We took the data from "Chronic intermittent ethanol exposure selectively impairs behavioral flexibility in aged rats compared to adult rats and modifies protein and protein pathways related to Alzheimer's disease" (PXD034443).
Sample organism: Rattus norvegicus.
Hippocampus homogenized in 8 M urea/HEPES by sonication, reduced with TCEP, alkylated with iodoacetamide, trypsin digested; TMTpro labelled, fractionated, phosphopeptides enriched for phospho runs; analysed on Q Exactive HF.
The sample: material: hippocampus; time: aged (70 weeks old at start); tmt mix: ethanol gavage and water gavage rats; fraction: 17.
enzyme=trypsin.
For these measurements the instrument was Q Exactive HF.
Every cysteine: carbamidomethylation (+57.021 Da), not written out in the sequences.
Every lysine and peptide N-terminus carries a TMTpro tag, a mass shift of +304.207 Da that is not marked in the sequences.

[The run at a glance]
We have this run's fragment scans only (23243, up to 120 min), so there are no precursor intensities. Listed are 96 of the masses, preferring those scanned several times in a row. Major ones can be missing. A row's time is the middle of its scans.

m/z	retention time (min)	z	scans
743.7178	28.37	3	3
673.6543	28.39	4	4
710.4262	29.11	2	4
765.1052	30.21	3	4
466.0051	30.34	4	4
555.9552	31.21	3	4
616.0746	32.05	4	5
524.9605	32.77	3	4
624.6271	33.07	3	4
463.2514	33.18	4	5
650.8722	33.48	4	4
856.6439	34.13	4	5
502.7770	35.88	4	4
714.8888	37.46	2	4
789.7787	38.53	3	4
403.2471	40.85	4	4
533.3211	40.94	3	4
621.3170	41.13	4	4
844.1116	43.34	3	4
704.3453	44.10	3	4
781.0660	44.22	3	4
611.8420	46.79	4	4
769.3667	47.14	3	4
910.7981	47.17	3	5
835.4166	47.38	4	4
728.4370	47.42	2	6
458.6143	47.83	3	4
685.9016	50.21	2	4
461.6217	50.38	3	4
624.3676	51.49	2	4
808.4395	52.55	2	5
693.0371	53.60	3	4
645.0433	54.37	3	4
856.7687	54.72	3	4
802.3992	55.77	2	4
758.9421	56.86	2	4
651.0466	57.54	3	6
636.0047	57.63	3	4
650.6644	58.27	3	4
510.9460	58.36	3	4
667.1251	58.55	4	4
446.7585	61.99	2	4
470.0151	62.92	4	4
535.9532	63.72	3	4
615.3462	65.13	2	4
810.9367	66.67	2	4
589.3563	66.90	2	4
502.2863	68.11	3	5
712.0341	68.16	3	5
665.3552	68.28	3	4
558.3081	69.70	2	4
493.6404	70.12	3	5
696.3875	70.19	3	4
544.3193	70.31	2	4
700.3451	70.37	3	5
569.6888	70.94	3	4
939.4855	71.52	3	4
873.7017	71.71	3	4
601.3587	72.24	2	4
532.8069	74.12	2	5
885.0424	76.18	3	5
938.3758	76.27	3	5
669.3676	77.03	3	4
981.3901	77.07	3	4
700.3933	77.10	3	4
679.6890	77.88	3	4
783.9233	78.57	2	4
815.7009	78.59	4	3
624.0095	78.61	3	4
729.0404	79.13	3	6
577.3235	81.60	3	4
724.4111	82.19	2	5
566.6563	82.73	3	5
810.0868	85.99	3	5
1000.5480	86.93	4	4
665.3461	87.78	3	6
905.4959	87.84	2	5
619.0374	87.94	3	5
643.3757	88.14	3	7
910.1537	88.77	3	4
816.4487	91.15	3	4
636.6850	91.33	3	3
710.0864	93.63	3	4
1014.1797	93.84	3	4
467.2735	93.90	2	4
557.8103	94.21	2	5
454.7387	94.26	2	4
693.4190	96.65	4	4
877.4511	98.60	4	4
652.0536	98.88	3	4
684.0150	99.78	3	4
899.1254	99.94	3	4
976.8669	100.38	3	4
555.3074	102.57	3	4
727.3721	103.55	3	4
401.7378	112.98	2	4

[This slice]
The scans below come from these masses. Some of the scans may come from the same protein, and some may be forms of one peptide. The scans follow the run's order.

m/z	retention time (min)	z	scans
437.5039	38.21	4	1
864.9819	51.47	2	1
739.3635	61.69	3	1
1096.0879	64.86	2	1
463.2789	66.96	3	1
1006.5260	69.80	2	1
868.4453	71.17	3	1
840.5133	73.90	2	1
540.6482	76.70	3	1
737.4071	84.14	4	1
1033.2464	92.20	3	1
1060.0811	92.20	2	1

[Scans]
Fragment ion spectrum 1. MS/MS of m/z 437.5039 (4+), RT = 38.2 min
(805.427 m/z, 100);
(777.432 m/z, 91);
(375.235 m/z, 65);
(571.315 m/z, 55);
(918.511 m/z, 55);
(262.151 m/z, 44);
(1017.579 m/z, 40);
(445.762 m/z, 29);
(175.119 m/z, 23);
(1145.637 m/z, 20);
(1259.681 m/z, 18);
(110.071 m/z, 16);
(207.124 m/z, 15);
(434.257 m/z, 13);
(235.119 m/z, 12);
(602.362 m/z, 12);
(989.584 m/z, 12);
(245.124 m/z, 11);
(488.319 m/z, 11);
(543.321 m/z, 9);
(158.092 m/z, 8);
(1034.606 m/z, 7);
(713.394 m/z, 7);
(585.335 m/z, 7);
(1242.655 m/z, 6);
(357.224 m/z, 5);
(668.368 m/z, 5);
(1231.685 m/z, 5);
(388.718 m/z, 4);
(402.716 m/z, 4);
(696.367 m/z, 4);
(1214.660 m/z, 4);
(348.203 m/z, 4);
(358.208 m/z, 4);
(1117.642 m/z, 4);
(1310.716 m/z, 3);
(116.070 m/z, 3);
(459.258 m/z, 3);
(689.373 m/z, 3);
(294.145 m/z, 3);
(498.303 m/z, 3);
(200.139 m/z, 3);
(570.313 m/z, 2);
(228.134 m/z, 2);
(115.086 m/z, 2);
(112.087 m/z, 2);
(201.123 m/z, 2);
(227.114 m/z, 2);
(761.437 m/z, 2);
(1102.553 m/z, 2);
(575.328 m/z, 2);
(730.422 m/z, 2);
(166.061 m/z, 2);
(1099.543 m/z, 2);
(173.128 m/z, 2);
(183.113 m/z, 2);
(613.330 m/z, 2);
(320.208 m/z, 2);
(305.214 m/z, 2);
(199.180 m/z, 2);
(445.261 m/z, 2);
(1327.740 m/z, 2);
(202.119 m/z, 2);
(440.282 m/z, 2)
Sequence: EHPHIVQNLLSR, 99%
From: Arylsulfatase B (Arsb, P50430)
Fragment annotation:
- 110.071: immonium H
- 112.087: immonium R-NH3
- 158.092: y1-NH3
- 173.128: LS-CO internal
- 175.119: y1
- 183.113: LS-H2O internal
- 200.139: VQ-CO internal
- 201.123: LS internal
- 207.124: HP-CO internal
- 228.134: VQ internal
- 235.119: HP internal
- 245.124: y2-NH3
- 262.151: y2
- 305.214: tag ion
- 348.203: PHI internal
- 357.224: y3-H2O
- 358.208: y3-NH3
- 375.235: y3
- 434.257: b1
- 488.319: y4
- 543.321: a2
- 571.315: b2
- 575.328: PHIVQ internal
- 585.335: y5-NH3
- 602.362: y5
- 668.368: b3
- 689.373: PHIVQN internal
- 713.394: y6-NH3
- 730.422: y6
- 777.432: a4
- 805.427: b4
- 918.511: b5
- 989.584: a6
- 1017.579: b6
- 1117.642: a7
- 1145.637: b7
- 1231.685: a8
- 1242.655: b8-NH3
- 1259.681: b8

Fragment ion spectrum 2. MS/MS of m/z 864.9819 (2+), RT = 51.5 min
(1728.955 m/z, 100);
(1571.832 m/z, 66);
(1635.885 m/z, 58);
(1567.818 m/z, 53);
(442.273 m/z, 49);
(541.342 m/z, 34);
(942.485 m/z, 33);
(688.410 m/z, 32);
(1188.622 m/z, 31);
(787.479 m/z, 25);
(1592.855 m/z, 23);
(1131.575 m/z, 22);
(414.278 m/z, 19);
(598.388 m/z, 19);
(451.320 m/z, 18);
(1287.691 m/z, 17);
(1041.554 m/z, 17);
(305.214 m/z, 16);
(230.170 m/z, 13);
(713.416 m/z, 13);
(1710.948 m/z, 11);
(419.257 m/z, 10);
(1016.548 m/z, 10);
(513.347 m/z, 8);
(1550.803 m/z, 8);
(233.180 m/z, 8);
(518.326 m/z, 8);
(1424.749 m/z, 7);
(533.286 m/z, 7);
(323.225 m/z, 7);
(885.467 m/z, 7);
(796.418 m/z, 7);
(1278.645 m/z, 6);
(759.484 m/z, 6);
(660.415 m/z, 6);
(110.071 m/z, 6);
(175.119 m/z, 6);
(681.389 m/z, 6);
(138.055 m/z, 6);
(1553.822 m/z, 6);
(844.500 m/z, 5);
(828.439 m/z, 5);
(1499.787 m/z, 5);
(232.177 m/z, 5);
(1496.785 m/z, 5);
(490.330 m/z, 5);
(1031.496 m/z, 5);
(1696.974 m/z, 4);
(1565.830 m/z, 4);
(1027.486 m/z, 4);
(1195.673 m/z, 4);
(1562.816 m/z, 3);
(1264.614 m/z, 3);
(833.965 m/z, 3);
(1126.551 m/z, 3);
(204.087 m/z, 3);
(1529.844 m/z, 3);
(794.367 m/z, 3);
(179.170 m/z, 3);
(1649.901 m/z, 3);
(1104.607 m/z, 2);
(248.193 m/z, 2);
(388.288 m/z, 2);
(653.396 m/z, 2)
Sequence: HVFVGGDDFK, 99%
From: Inositol-3-phosphate synthase 1 (Isyna1, Q6AYK3)
Fragment annotation:
- 110.071: immonium H
- 305.214: tag ion
- 414.278: a1
- 442.273: b1
- 451.320: y1
- 513.347: a2
- 541.342: b2
- 598.388: y2
- 660.415: a3
- 688.410: b3
- 713.416: y3
- 759.484: a4
- 787.479: b4
- 828.439: y4
- 844.500: b5
- 885.467: y5
- 942.485: y6
- 1016.548: b7
- 1041.554: y7
- 1131.575: b8
- 1188.622: y8
- 1278.645: b9
- 1287.691: y9
- 1728.955: prec

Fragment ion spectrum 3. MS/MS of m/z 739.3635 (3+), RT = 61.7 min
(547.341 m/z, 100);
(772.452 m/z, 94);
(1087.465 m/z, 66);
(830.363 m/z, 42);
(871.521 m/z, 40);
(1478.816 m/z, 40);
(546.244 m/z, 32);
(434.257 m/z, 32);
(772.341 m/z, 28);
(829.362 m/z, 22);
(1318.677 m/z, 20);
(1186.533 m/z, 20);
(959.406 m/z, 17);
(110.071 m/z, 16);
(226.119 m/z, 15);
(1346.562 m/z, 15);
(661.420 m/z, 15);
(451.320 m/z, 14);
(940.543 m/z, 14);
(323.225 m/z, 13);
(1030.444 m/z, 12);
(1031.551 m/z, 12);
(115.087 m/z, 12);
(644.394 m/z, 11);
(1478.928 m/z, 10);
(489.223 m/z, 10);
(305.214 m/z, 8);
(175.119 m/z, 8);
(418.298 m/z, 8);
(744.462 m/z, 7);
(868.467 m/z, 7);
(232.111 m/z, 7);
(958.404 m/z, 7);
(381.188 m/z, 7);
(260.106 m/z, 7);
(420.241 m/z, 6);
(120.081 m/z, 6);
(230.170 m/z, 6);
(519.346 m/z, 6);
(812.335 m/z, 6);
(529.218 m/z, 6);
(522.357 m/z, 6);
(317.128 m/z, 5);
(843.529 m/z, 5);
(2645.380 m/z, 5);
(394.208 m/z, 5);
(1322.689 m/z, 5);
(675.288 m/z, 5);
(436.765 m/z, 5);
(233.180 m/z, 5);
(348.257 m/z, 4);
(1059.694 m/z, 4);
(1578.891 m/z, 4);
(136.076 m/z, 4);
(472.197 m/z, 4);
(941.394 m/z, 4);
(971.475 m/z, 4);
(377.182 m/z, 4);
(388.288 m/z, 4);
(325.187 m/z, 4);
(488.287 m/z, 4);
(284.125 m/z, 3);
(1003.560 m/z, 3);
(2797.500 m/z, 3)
Sequence: ELPQVCVGAEGPEGPGCR, 99%
From: Mitogen-activated protein kinase kinase kinase kinase (Map4k2, A6HZG5)
Fragment annotation:
- 175.119: y1
- 226.119: PQ internal
- 232.111: VC-CO internal
- 260.106: VC internal
- 284.125: EGP internal
- 305.214: tag ion
- 317.128: CVG internal
- 325.187: PQV internal
- 434.257: b1
- 472.197: y4-NH3
- 489.223: y4
- 519.346: a2
- 529.218: y5-NH3
- 546.244: y5
- 547.341: b2
- 644.394: b3
- 675.288: y6
- 744.462: a4
- 772.341: y7
- 772.452: b4
- 812.335: y8-NH3
- 829.362: y8
- 843.529: a5
- 871.521: b5
- 958.404: y9
- 1003.560: a6
- 1031.551: b6

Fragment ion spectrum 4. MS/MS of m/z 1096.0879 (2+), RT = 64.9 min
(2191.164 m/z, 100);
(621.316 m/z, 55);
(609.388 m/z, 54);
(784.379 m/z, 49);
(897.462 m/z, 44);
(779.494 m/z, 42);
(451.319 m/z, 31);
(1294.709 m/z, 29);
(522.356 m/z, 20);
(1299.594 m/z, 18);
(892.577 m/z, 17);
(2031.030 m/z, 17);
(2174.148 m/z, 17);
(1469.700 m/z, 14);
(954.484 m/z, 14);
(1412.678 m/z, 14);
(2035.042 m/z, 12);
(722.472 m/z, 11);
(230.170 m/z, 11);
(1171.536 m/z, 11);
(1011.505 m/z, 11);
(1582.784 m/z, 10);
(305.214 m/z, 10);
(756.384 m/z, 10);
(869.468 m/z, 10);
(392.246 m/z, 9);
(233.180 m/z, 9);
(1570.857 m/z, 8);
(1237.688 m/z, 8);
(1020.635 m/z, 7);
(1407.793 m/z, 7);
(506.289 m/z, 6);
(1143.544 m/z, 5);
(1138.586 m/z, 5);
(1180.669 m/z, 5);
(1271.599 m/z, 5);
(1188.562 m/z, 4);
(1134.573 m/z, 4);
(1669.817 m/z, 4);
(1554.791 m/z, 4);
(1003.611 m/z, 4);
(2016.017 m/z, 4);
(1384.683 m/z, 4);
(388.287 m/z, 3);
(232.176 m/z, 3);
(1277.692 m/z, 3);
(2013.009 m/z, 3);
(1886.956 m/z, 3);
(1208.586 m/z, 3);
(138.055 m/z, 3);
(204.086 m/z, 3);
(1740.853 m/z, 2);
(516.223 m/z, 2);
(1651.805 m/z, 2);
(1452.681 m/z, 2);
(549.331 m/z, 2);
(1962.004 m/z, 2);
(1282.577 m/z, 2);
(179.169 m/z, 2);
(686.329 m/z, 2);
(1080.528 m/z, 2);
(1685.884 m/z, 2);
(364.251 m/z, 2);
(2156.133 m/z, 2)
Sequence: SNDYIGGCQLGISAK, 99%
From: Rabphilin-3A (Rph3a, P47709)
Fragment annotation:
- 305.214: tag ion
- 364.251: a1
- 392.246: b1
- 451.319: y1
- 506.289: b2
- 522.356: y2
- 609.388: y3
- 621.316: b3
- 722.472: y4
- 756.384: a4
- 779.494: y5
- 784.379: b4
- 869.468: a5
- 892.577: y6
- 897.462: b5
- 954.484: b6
- 1003.611: y7-NH3
- 1011.505: b7
- 1020.635: y7
- 1143.544: a8
- 1171.536: b8
- 1180.669: y8
- 1237.688: y9
- 1271.599: a9
- 1277.692: y10-NH3
- 1282.577: b9-NH3
- 1294.709: y10
- 1299.594: b9
- 1384.683: a10
- 1407.793: y11
- 1412.678: b10
- 1452.681: b11-NH3
- 1469.700: b11
- 1554.791: a12
- 1570.857: y12
- 1582.784: b12
- 1651.805: b13-H2O
- 1669.817: b13
- 1685.884: y13
- 1740.853: b14
- 2191.164: prec

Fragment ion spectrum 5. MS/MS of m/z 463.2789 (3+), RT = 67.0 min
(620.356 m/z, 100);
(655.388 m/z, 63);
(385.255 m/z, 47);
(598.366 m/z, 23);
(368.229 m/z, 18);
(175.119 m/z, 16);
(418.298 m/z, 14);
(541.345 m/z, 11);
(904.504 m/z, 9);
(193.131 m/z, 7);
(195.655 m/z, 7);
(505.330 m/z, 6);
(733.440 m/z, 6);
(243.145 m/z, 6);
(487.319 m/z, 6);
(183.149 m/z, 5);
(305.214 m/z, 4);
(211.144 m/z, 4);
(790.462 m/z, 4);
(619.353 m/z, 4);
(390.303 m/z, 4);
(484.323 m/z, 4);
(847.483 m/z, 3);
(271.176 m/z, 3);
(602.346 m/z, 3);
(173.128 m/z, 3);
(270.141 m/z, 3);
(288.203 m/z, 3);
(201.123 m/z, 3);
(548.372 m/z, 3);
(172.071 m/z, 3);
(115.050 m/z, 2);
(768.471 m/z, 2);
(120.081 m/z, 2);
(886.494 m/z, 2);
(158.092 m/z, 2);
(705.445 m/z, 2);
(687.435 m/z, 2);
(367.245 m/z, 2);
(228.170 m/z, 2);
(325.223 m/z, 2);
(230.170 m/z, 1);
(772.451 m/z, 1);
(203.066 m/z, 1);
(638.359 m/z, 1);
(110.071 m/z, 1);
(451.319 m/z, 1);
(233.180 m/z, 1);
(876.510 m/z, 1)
Sequence: ISDLGGGVPLR, 99%
From: Protein-serine/threonine kinase (Pdk3, A6IPZ9)
Fragment annotation:
- 115.050: GG internal
- 158.092: y1-NH3
- 172.071: GGG internal
- 175.119: y1
- 183.149: PL-CO internal
- 193.131: y3++
- 203.066: SD internal
- 211.144: PL internal
- 271.176: y5++
- 288.203: y2
- 305.214: tag ion
- 367.245: y3-H2O
- 368.229: y3-NH3
- 385.255: y3
- 390.303: a1
- 418.298: b1
- 484.323: y4
- 487.319: b2-H2O
- 505.330: b2
- 541.345: y5
- 598.366: y6
- 602.346: b3-H2O
- 620.356: b3
- 638.359: y7-NH3
- 655.388: y7
- 705.445: a4
- 733.440: b4
- 768.471: y8
- 772.451: b5-H2O
- 790.462: b5
- 847.483: b6
- 876.510: a7
- 886.494: b7-H2O
- 904.504: b7

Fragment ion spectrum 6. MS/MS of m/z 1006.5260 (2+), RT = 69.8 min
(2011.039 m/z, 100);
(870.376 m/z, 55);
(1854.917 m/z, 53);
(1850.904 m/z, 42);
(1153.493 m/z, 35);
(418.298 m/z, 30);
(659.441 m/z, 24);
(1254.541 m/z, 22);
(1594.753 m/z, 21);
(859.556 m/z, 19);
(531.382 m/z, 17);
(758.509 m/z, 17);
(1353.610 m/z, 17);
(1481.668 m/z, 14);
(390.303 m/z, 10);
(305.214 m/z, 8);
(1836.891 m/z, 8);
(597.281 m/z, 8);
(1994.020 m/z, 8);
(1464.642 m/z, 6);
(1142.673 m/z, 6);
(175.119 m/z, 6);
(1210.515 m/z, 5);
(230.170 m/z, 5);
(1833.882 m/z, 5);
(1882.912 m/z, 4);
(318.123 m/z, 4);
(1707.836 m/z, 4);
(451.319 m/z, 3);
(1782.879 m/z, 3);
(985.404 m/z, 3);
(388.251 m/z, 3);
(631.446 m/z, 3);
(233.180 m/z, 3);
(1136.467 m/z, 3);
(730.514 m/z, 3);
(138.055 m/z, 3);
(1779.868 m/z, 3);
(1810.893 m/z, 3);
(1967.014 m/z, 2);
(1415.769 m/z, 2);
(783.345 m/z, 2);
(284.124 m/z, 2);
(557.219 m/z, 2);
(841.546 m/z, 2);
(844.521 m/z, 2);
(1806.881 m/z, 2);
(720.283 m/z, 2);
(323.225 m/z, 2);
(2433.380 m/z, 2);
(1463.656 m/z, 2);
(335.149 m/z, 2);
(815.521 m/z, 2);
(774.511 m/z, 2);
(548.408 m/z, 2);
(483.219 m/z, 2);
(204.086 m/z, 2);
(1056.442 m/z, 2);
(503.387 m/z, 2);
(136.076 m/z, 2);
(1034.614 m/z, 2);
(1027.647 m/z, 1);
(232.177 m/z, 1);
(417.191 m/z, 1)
Sequence: LLQVTPADSGEYVCR, 99%
From: Heparan sulfate proteoglycan 2 (Hspg2, F1LTJ5)
Fragment annotation:
- 136.076: immonium Y
- 175.119: y1
- 284.124: PAD internal
- 305.214: tag ion
- 318.123: y2-NH3
- 335.149: y2
- 390.303: a1
- 417.191: y3-NH3
- 418.298: b1
- 503.387: a2
- 531.382: b2
- 557.219: PADSGE internal
- 597.281: y4
- 631.446: a3
- 659.441: b3
- 730.514: a4
- 758.509: b4
- 783.345: y6
- 841.546: b5-H2O
- 859.556: b5
- 870.376: y7
- 985.404: y8
- 1027.647: b7
- 1056.442: y9
- 1136.467: y10-NH3
- 1142.673: b8
- 1153.493: y10
- 1254.541: y11
- 1353.610: y12
- 1415.769: b11
- 1463.656: y13-H2O
- 1464.642: y13-NH3
- 1481.668: y13
- 1594.753: y14

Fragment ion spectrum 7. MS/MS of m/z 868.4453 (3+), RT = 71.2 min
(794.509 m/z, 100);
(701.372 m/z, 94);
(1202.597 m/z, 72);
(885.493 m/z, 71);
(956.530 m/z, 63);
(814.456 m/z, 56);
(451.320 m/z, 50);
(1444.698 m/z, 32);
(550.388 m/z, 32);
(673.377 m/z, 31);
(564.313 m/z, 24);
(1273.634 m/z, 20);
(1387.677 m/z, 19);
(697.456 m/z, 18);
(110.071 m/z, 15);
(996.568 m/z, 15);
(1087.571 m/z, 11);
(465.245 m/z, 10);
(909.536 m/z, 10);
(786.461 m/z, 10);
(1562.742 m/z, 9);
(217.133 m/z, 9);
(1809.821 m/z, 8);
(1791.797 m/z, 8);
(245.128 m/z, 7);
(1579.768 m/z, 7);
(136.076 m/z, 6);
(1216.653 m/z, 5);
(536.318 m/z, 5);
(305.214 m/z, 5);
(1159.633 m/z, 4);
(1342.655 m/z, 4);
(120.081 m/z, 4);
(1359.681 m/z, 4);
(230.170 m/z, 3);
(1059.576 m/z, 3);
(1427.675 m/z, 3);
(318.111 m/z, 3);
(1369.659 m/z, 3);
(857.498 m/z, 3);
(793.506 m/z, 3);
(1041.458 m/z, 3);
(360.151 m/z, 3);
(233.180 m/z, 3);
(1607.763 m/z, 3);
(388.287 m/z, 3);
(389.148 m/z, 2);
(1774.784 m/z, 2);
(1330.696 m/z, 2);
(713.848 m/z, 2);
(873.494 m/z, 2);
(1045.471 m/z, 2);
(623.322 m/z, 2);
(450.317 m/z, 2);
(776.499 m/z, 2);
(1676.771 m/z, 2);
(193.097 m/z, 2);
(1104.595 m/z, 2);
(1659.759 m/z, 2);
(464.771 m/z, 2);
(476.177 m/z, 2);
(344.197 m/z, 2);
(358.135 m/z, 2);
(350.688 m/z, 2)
Sequence: CVHLAAMDANGYSDPFVK, 99%
From: Rabphilin-3A (Rph3a, P47709)
Fragment annotation:
- 110.071: immonium H
- 120.081: immonium F
- 136.076: immonium Y
- 217.133: PF-CO internal
- 245.128: PF internal
- 305.214: tag ion
- 318.111: AMD internal
- 344.197: PFV internal
- 358.135: DANG internal
- 389.148: AAMD internal
- 451.320: y1
- 465.245: b1
- 536.318: a2
- 550.388: y2
- 564.313: b2
- 673.377: a3
- 697.456: y3
- 701.372: b3
- 713.848: b11-H2O++
- 776.499: y4-H2O
- 786.461: a4
- 794.509: y4
- 814.456: b4
- 857.498: a5
- 885.493: b5
- 909.536: y5
- 956.530: b6
- 996.568: y6
- 1059.576: a7
- 1087.571: b7
- 1159.633: y7
- 1202.597: b8
- 1216.653: y8
- 1273.634: b9
- 1330.696: y9
- 1359.681: a10
- 1369.659: b10-H2O
- 1387.677: b10
- 1427.675: b11-NH3
- 1444.698: b11
- 1579.768: a12
- 1607.763: b12
- 1676.771: b13-H2O
- 1791.797: b14-H2O
- 1809.821: b14

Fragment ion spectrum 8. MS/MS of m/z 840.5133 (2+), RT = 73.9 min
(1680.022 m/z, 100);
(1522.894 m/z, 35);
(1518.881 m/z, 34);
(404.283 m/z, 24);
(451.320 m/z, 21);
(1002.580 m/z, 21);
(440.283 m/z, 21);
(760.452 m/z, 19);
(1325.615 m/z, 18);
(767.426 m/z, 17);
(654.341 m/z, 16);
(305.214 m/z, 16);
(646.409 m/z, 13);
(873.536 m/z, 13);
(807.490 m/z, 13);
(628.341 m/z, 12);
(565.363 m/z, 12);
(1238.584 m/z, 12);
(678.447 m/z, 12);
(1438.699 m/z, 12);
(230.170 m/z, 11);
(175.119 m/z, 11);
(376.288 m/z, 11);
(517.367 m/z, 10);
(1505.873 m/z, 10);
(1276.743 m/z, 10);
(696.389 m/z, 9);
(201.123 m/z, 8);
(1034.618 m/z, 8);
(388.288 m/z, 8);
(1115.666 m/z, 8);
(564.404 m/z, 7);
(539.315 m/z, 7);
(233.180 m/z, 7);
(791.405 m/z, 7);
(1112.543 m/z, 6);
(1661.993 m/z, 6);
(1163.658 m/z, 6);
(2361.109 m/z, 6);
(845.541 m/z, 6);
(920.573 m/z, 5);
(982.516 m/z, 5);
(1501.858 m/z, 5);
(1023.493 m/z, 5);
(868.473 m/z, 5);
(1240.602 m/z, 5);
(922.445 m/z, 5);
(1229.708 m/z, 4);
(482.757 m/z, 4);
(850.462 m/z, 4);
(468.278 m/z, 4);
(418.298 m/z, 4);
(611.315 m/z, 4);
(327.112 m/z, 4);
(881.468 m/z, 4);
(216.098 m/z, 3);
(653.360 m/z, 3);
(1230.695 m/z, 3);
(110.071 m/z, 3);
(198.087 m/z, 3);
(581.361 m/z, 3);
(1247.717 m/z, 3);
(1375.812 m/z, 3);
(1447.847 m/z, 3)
Sequence: VLENIELNK, 99%
From: Eukaryotic translation initiation factor 3 subunit L (Eif3l, A0A8I5ZLD0)
Fragment annotation:
- 305.214: tag ion
- 376.288: a1
- 404.283: b1
- 451.320: y1
- 517.367: b2
- 565.363: y2
- 646.409: b3
- 678.447: y3
- 760.452: b4
- 807.490: y4
- 845.541: a5
- 873.536: b5
- 920.573: y5
- 1002.580: b6
- 1034.618: y6
- 1115.666: b7
- 1163.658: y7
- 1229.708: b8
- 1276.743: y8
- 1680.022: prec
Probably co-isolated: DLYANTVLSGGTTMYPGIADR (3+, m/z 840.43): y1 175.119, y6 628.341, b3 696.389, b4 767.426, y7 791.405, b5 881.468, y8 922.445, b6 982.516, y9 1023.493, y12 1238.584, y13 1325.615, y14 1438.699

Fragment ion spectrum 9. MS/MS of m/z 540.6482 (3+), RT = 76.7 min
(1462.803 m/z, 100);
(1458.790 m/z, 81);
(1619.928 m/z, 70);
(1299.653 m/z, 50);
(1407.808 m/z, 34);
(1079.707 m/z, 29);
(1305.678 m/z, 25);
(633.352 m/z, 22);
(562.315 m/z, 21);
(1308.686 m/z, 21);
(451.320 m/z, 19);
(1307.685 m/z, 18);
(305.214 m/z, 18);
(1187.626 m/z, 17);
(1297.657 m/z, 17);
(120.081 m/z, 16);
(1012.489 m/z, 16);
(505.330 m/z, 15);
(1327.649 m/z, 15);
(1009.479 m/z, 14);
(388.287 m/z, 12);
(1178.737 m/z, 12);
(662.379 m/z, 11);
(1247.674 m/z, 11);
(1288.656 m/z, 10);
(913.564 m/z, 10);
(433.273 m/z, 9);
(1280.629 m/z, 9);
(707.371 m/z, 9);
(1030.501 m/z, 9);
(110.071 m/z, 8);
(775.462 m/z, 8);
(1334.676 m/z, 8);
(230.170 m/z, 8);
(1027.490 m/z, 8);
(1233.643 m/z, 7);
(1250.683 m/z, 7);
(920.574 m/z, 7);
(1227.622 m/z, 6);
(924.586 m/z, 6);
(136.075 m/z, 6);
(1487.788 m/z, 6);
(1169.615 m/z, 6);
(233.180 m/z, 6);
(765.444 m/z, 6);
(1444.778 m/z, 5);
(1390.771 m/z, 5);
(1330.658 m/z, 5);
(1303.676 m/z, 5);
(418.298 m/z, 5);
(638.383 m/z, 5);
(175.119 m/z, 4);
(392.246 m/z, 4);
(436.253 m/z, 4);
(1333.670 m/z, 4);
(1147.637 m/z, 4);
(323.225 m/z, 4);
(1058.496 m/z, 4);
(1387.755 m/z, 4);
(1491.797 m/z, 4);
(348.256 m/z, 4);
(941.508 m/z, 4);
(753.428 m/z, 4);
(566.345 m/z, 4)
Sequence: not identified

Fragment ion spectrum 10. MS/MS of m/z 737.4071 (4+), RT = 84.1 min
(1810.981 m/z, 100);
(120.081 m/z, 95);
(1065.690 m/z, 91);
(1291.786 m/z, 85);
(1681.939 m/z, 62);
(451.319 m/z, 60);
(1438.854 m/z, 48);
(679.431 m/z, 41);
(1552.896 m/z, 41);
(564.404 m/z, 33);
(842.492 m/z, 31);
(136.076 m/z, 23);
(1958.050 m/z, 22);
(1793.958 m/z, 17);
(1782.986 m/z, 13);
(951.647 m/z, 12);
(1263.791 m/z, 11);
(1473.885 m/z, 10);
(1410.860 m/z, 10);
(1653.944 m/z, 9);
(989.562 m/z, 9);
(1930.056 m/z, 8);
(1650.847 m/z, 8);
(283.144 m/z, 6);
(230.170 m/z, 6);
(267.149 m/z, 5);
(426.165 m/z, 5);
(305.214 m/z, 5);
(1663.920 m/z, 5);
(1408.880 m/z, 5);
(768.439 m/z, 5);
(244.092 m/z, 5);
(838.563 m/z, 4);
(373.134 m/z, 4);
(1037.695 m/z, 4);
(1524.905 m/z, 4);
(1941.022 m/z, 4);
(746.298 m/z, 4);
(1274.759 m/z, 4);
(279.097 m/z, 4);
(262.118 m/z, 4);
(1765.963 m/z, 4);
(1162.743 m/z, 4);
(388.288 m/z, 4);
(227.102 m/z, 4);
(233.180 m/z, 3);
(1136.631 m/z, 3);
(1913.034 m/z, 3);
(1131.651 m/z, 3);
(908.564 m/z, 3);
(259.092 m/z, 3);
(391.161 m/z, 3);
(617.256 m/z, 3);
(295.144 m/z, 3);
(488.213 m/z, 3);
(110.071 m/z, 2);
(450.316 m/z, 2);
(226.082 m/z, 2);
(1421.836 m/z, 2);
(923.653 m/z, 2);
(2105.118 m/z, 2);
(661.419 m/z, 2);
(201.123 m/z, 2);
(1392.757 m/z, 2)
Sequence: KTLNPEFNEEFFYDIK, 99%
From: Rabphilin-3A (Rph3a, P47709)
Fragment annotation:
- 120.081: immonium F
- 136.076: immonium Y
- 226.082: NE-H2O internal
- 227.102: PE internal
- 244.092: NE internal
- 259.092: EE internal
- 262.118: FN internal
- 267.149: FF-CO internal
- 279.097: YD internal
- 295.144: FF internal
- 305.214: tag ion
- 373.134: NEE internal
- 391.161: EFN internal
- 426.165: FYD internal
- 451.319: y1
- 488.213: NPEF internal
- 564.404: y2
- 617.256: PEFNE internal
- 661.419: y3-H2O
- 679.431: y3
- 746.298: PEFNEE internal
- 768.439: b8-NH3++
- 838.563: b2
- 842.492: y4
- 923.653: a3
- 951.647: b3
- 989.562: y5
- 1037.695: a4
- 1065.690: b4
- 1136.631: y6
- 1162.743: b5
- 1263.791: a6
- 1274.759: b6-NH3
- 1291.786: b6
- 1410.860: a7
- 1421.836: b7-NH3
- 1438.854: b7
- 1524.905: a8
- 1552.896: b8
- 1653.944: a9
- 1663.920: b9-H2O
- 1681.939: b9
- 1782.986: a10
- 1793.958: b10-NH3
- 1810.981: b10
- 1930.056: a11
- 1941.022: b11-NH3
- 1958.050: b11
- 2105.118: b12

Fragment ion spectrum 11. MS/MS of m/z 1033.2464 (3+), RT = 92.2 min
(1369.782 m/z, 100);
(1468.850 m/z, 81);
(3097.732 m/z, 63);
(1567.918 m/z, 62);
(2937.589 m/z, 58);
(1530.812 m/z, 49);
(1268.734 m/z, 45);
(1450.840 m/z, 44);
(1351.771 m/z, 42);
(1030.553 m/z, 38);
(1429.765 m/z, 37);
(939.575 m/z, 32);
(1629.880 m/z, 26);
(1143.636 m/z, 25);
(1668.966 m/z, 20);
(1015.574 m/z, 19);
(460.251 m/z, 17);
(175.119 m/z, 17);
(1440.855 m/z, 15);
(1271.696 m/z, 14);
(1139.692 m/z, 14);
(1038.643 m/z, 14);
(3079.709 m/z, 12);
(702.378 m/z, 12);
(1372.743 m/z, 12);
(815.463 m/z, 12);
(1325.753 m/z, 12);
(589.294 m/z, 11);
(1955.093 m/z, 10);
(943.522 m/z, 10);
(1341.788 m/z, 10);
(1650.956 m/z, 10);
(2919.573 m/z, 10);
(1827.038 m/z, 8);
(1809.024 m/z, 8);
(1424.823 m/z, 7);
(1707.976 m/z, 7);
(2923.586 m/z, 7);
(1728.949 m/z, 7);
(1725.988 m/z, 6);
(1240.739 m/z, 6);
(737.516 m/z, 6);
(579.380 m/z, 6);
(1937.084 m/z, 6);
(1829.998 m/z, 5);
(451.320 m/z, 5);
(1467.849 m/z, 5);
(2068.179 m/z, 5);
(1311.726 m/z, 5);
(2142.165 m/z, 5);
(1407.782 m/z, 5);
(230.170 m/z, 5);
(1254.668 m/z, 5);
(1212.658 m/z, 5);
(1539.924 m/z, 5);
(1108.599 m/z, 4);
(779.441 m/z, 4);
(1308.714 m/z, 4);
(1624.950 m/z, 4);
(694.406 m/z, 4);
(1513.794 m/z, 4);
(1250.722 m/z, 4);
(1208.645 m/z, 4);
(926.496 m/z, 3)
Sequence: KSDVTETVVTGTQLSQLIEGLDR, 99%
From: Neogenin (Neo1, P97603)
Fragment annotation:
- 175.119: y1
- 460.251: y4
- 589.294: y5
- 702.378: y6
- 737.516: b1
- 815.463: y7
- 926.496: y8-NH3
- 939.575: b3
- 943.522: y8
- 1030.553: y9
- 1038.643: b4
- 1139.692: b5
- 1143.636: y10
- 1240.739: a6
- 1250.722: b6-H2O
- 1254.668: y11-NH3
- 1268.734: b6
- 1271.696: y11
- 1341.788: a7
- 1351.771: b7-H2O
- 1369.782: b7
- 1372.743: y12
- 1429.765: y13
- 1440.855: a8
- 1450.840: b8-H2O
- 1468.850: b8
- 1513.794: y14-NH3
- 1530.812: y14
- 1539.924: a9
- 1567.918: b9
- 1629.880: y15
- 1650.956: b10-H2O
- 1668.966: b10
- 1707.976: b11-H2O
- 1725.988: b11
- 1728.949: y16
- 1809.024: b12-H2O
- 1827.038: b12
- 1829.998: y17
- 1937.084: b13-H2O
- 1955.093: b13
- 2068.179: b14
- 3097.732: prec

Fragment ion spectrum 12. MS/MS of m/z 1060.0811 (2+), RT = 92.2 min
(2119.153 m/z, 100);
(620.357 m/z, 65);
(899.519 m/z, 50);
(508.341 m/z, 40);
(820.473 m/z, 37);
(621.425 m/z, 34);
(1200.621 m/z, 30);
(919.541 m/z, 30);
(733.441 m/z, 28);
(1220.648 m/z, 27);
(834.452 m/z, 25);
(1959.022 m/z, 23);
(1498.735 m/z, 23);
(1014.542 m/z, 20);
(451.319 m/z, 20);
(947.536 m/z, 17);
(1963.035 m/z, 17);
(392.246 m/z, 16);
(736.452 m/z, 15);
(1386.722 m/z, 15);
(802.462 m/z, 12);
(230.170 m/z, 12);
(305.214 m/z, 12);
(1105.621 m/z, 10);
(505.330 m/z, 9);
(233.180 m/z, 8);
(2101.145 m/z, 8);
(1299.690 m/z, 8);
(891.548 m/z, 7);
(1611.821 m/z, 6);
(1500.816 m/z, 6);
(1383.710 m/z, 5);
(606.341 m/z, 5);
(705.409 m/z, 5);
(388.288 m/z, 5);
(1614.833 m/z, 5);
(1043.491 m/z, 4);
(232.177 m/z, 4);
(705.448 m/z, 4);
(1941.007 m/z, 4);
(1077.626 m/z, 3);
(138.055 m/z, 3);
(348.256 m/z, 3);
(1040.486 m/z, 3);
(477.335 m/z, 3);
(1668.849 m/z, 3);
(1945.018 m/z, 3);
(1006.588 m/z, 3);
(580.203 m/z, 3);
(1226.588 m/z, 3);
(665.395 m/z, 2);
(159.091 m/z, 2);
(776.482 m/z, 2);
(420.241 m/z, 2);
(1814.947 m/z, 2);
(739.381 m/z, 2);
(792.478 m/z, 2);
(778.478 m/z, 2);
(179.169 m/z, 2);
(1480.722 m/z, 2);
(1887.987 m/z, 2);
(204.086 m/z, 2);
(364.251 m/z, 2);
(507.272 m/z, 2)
Sequence: SLDISVWDYDIGK, 99%
From: Rabphilin-3A (Rph3a, P47709)
Fragment annotation:
- 159.091: immonium W
- 305.214: tag ion
- 364.251: a1
- 392.246: b1
- 451.319: y1
- 477.335: a2
- 505.330: b2
- 508.341: y2
- 580.203: WDYD internal
- 620.357: b3
- 621.425: y3
- 705.448: a4
- 733.441: b4
- 736.452: y4
- 792.478: a5
- 802.462: b5-H2O
- 820.473: b5
- 891.548: a6
- 899.519: y5
- 919.541: b6
- 1014.542: y6
- 1077.626: a7
- 1105.621: b7
- 1200.621: y7
- 1220.648: b8
- 1299.690: y8
- 1383.710: b9
- 1386.722: y9
- 1480.722: b10-H2O
- 1498.735: b10
- 1611.821: b11
- 1614.833: y11
- 1668.849: b12
- 2119.153: prec

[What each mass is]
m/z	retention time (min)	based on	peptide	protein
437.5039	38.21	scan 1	EHPHIVQNLLSR	Arsb
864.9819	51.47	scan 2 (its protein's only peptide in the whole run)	HVFVGGDDFK	Isyna1 (rests on one peptide)
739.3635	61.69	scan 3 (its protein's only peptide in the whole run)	ELPQVCVGAEGPEGPGCR	Map4k2 (rests on one peptide)
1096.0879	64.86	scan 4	SNDYIGGCQLGISAK	Rph3a
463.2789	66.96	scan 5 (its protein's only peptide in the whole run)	ISDLGGGVPLR	Pdk3 (rests on one peptide)
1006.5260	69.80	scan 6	LLQVTPADSGEYVCR	Hspg2
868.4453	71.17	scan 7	CVHLAAMDANGYSDPFVK	Rph3a
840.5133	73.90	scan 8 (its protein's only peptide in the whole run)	VLENIELNK	Eif3l (rests on one peptide)
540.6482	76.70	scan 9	not assigned	-
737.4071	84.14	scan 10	KTLNPEFNEEFFYDIK	Rph3a
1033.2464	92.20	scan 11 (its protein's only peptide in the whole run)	KSDVTETVVTGTQLSQLIEGLDR	Neo1 (rests on one peptide)
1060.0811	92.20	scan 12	SLDISVWDYDIGK	Rph3a

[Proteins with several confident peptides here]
- Scans 4, 7, 10 and 12: 4 peptides of Rabphilin-3A (Rph3a, P47709). These scans cover residues 564-581, 601-616 and 624-651 of its 684 residues.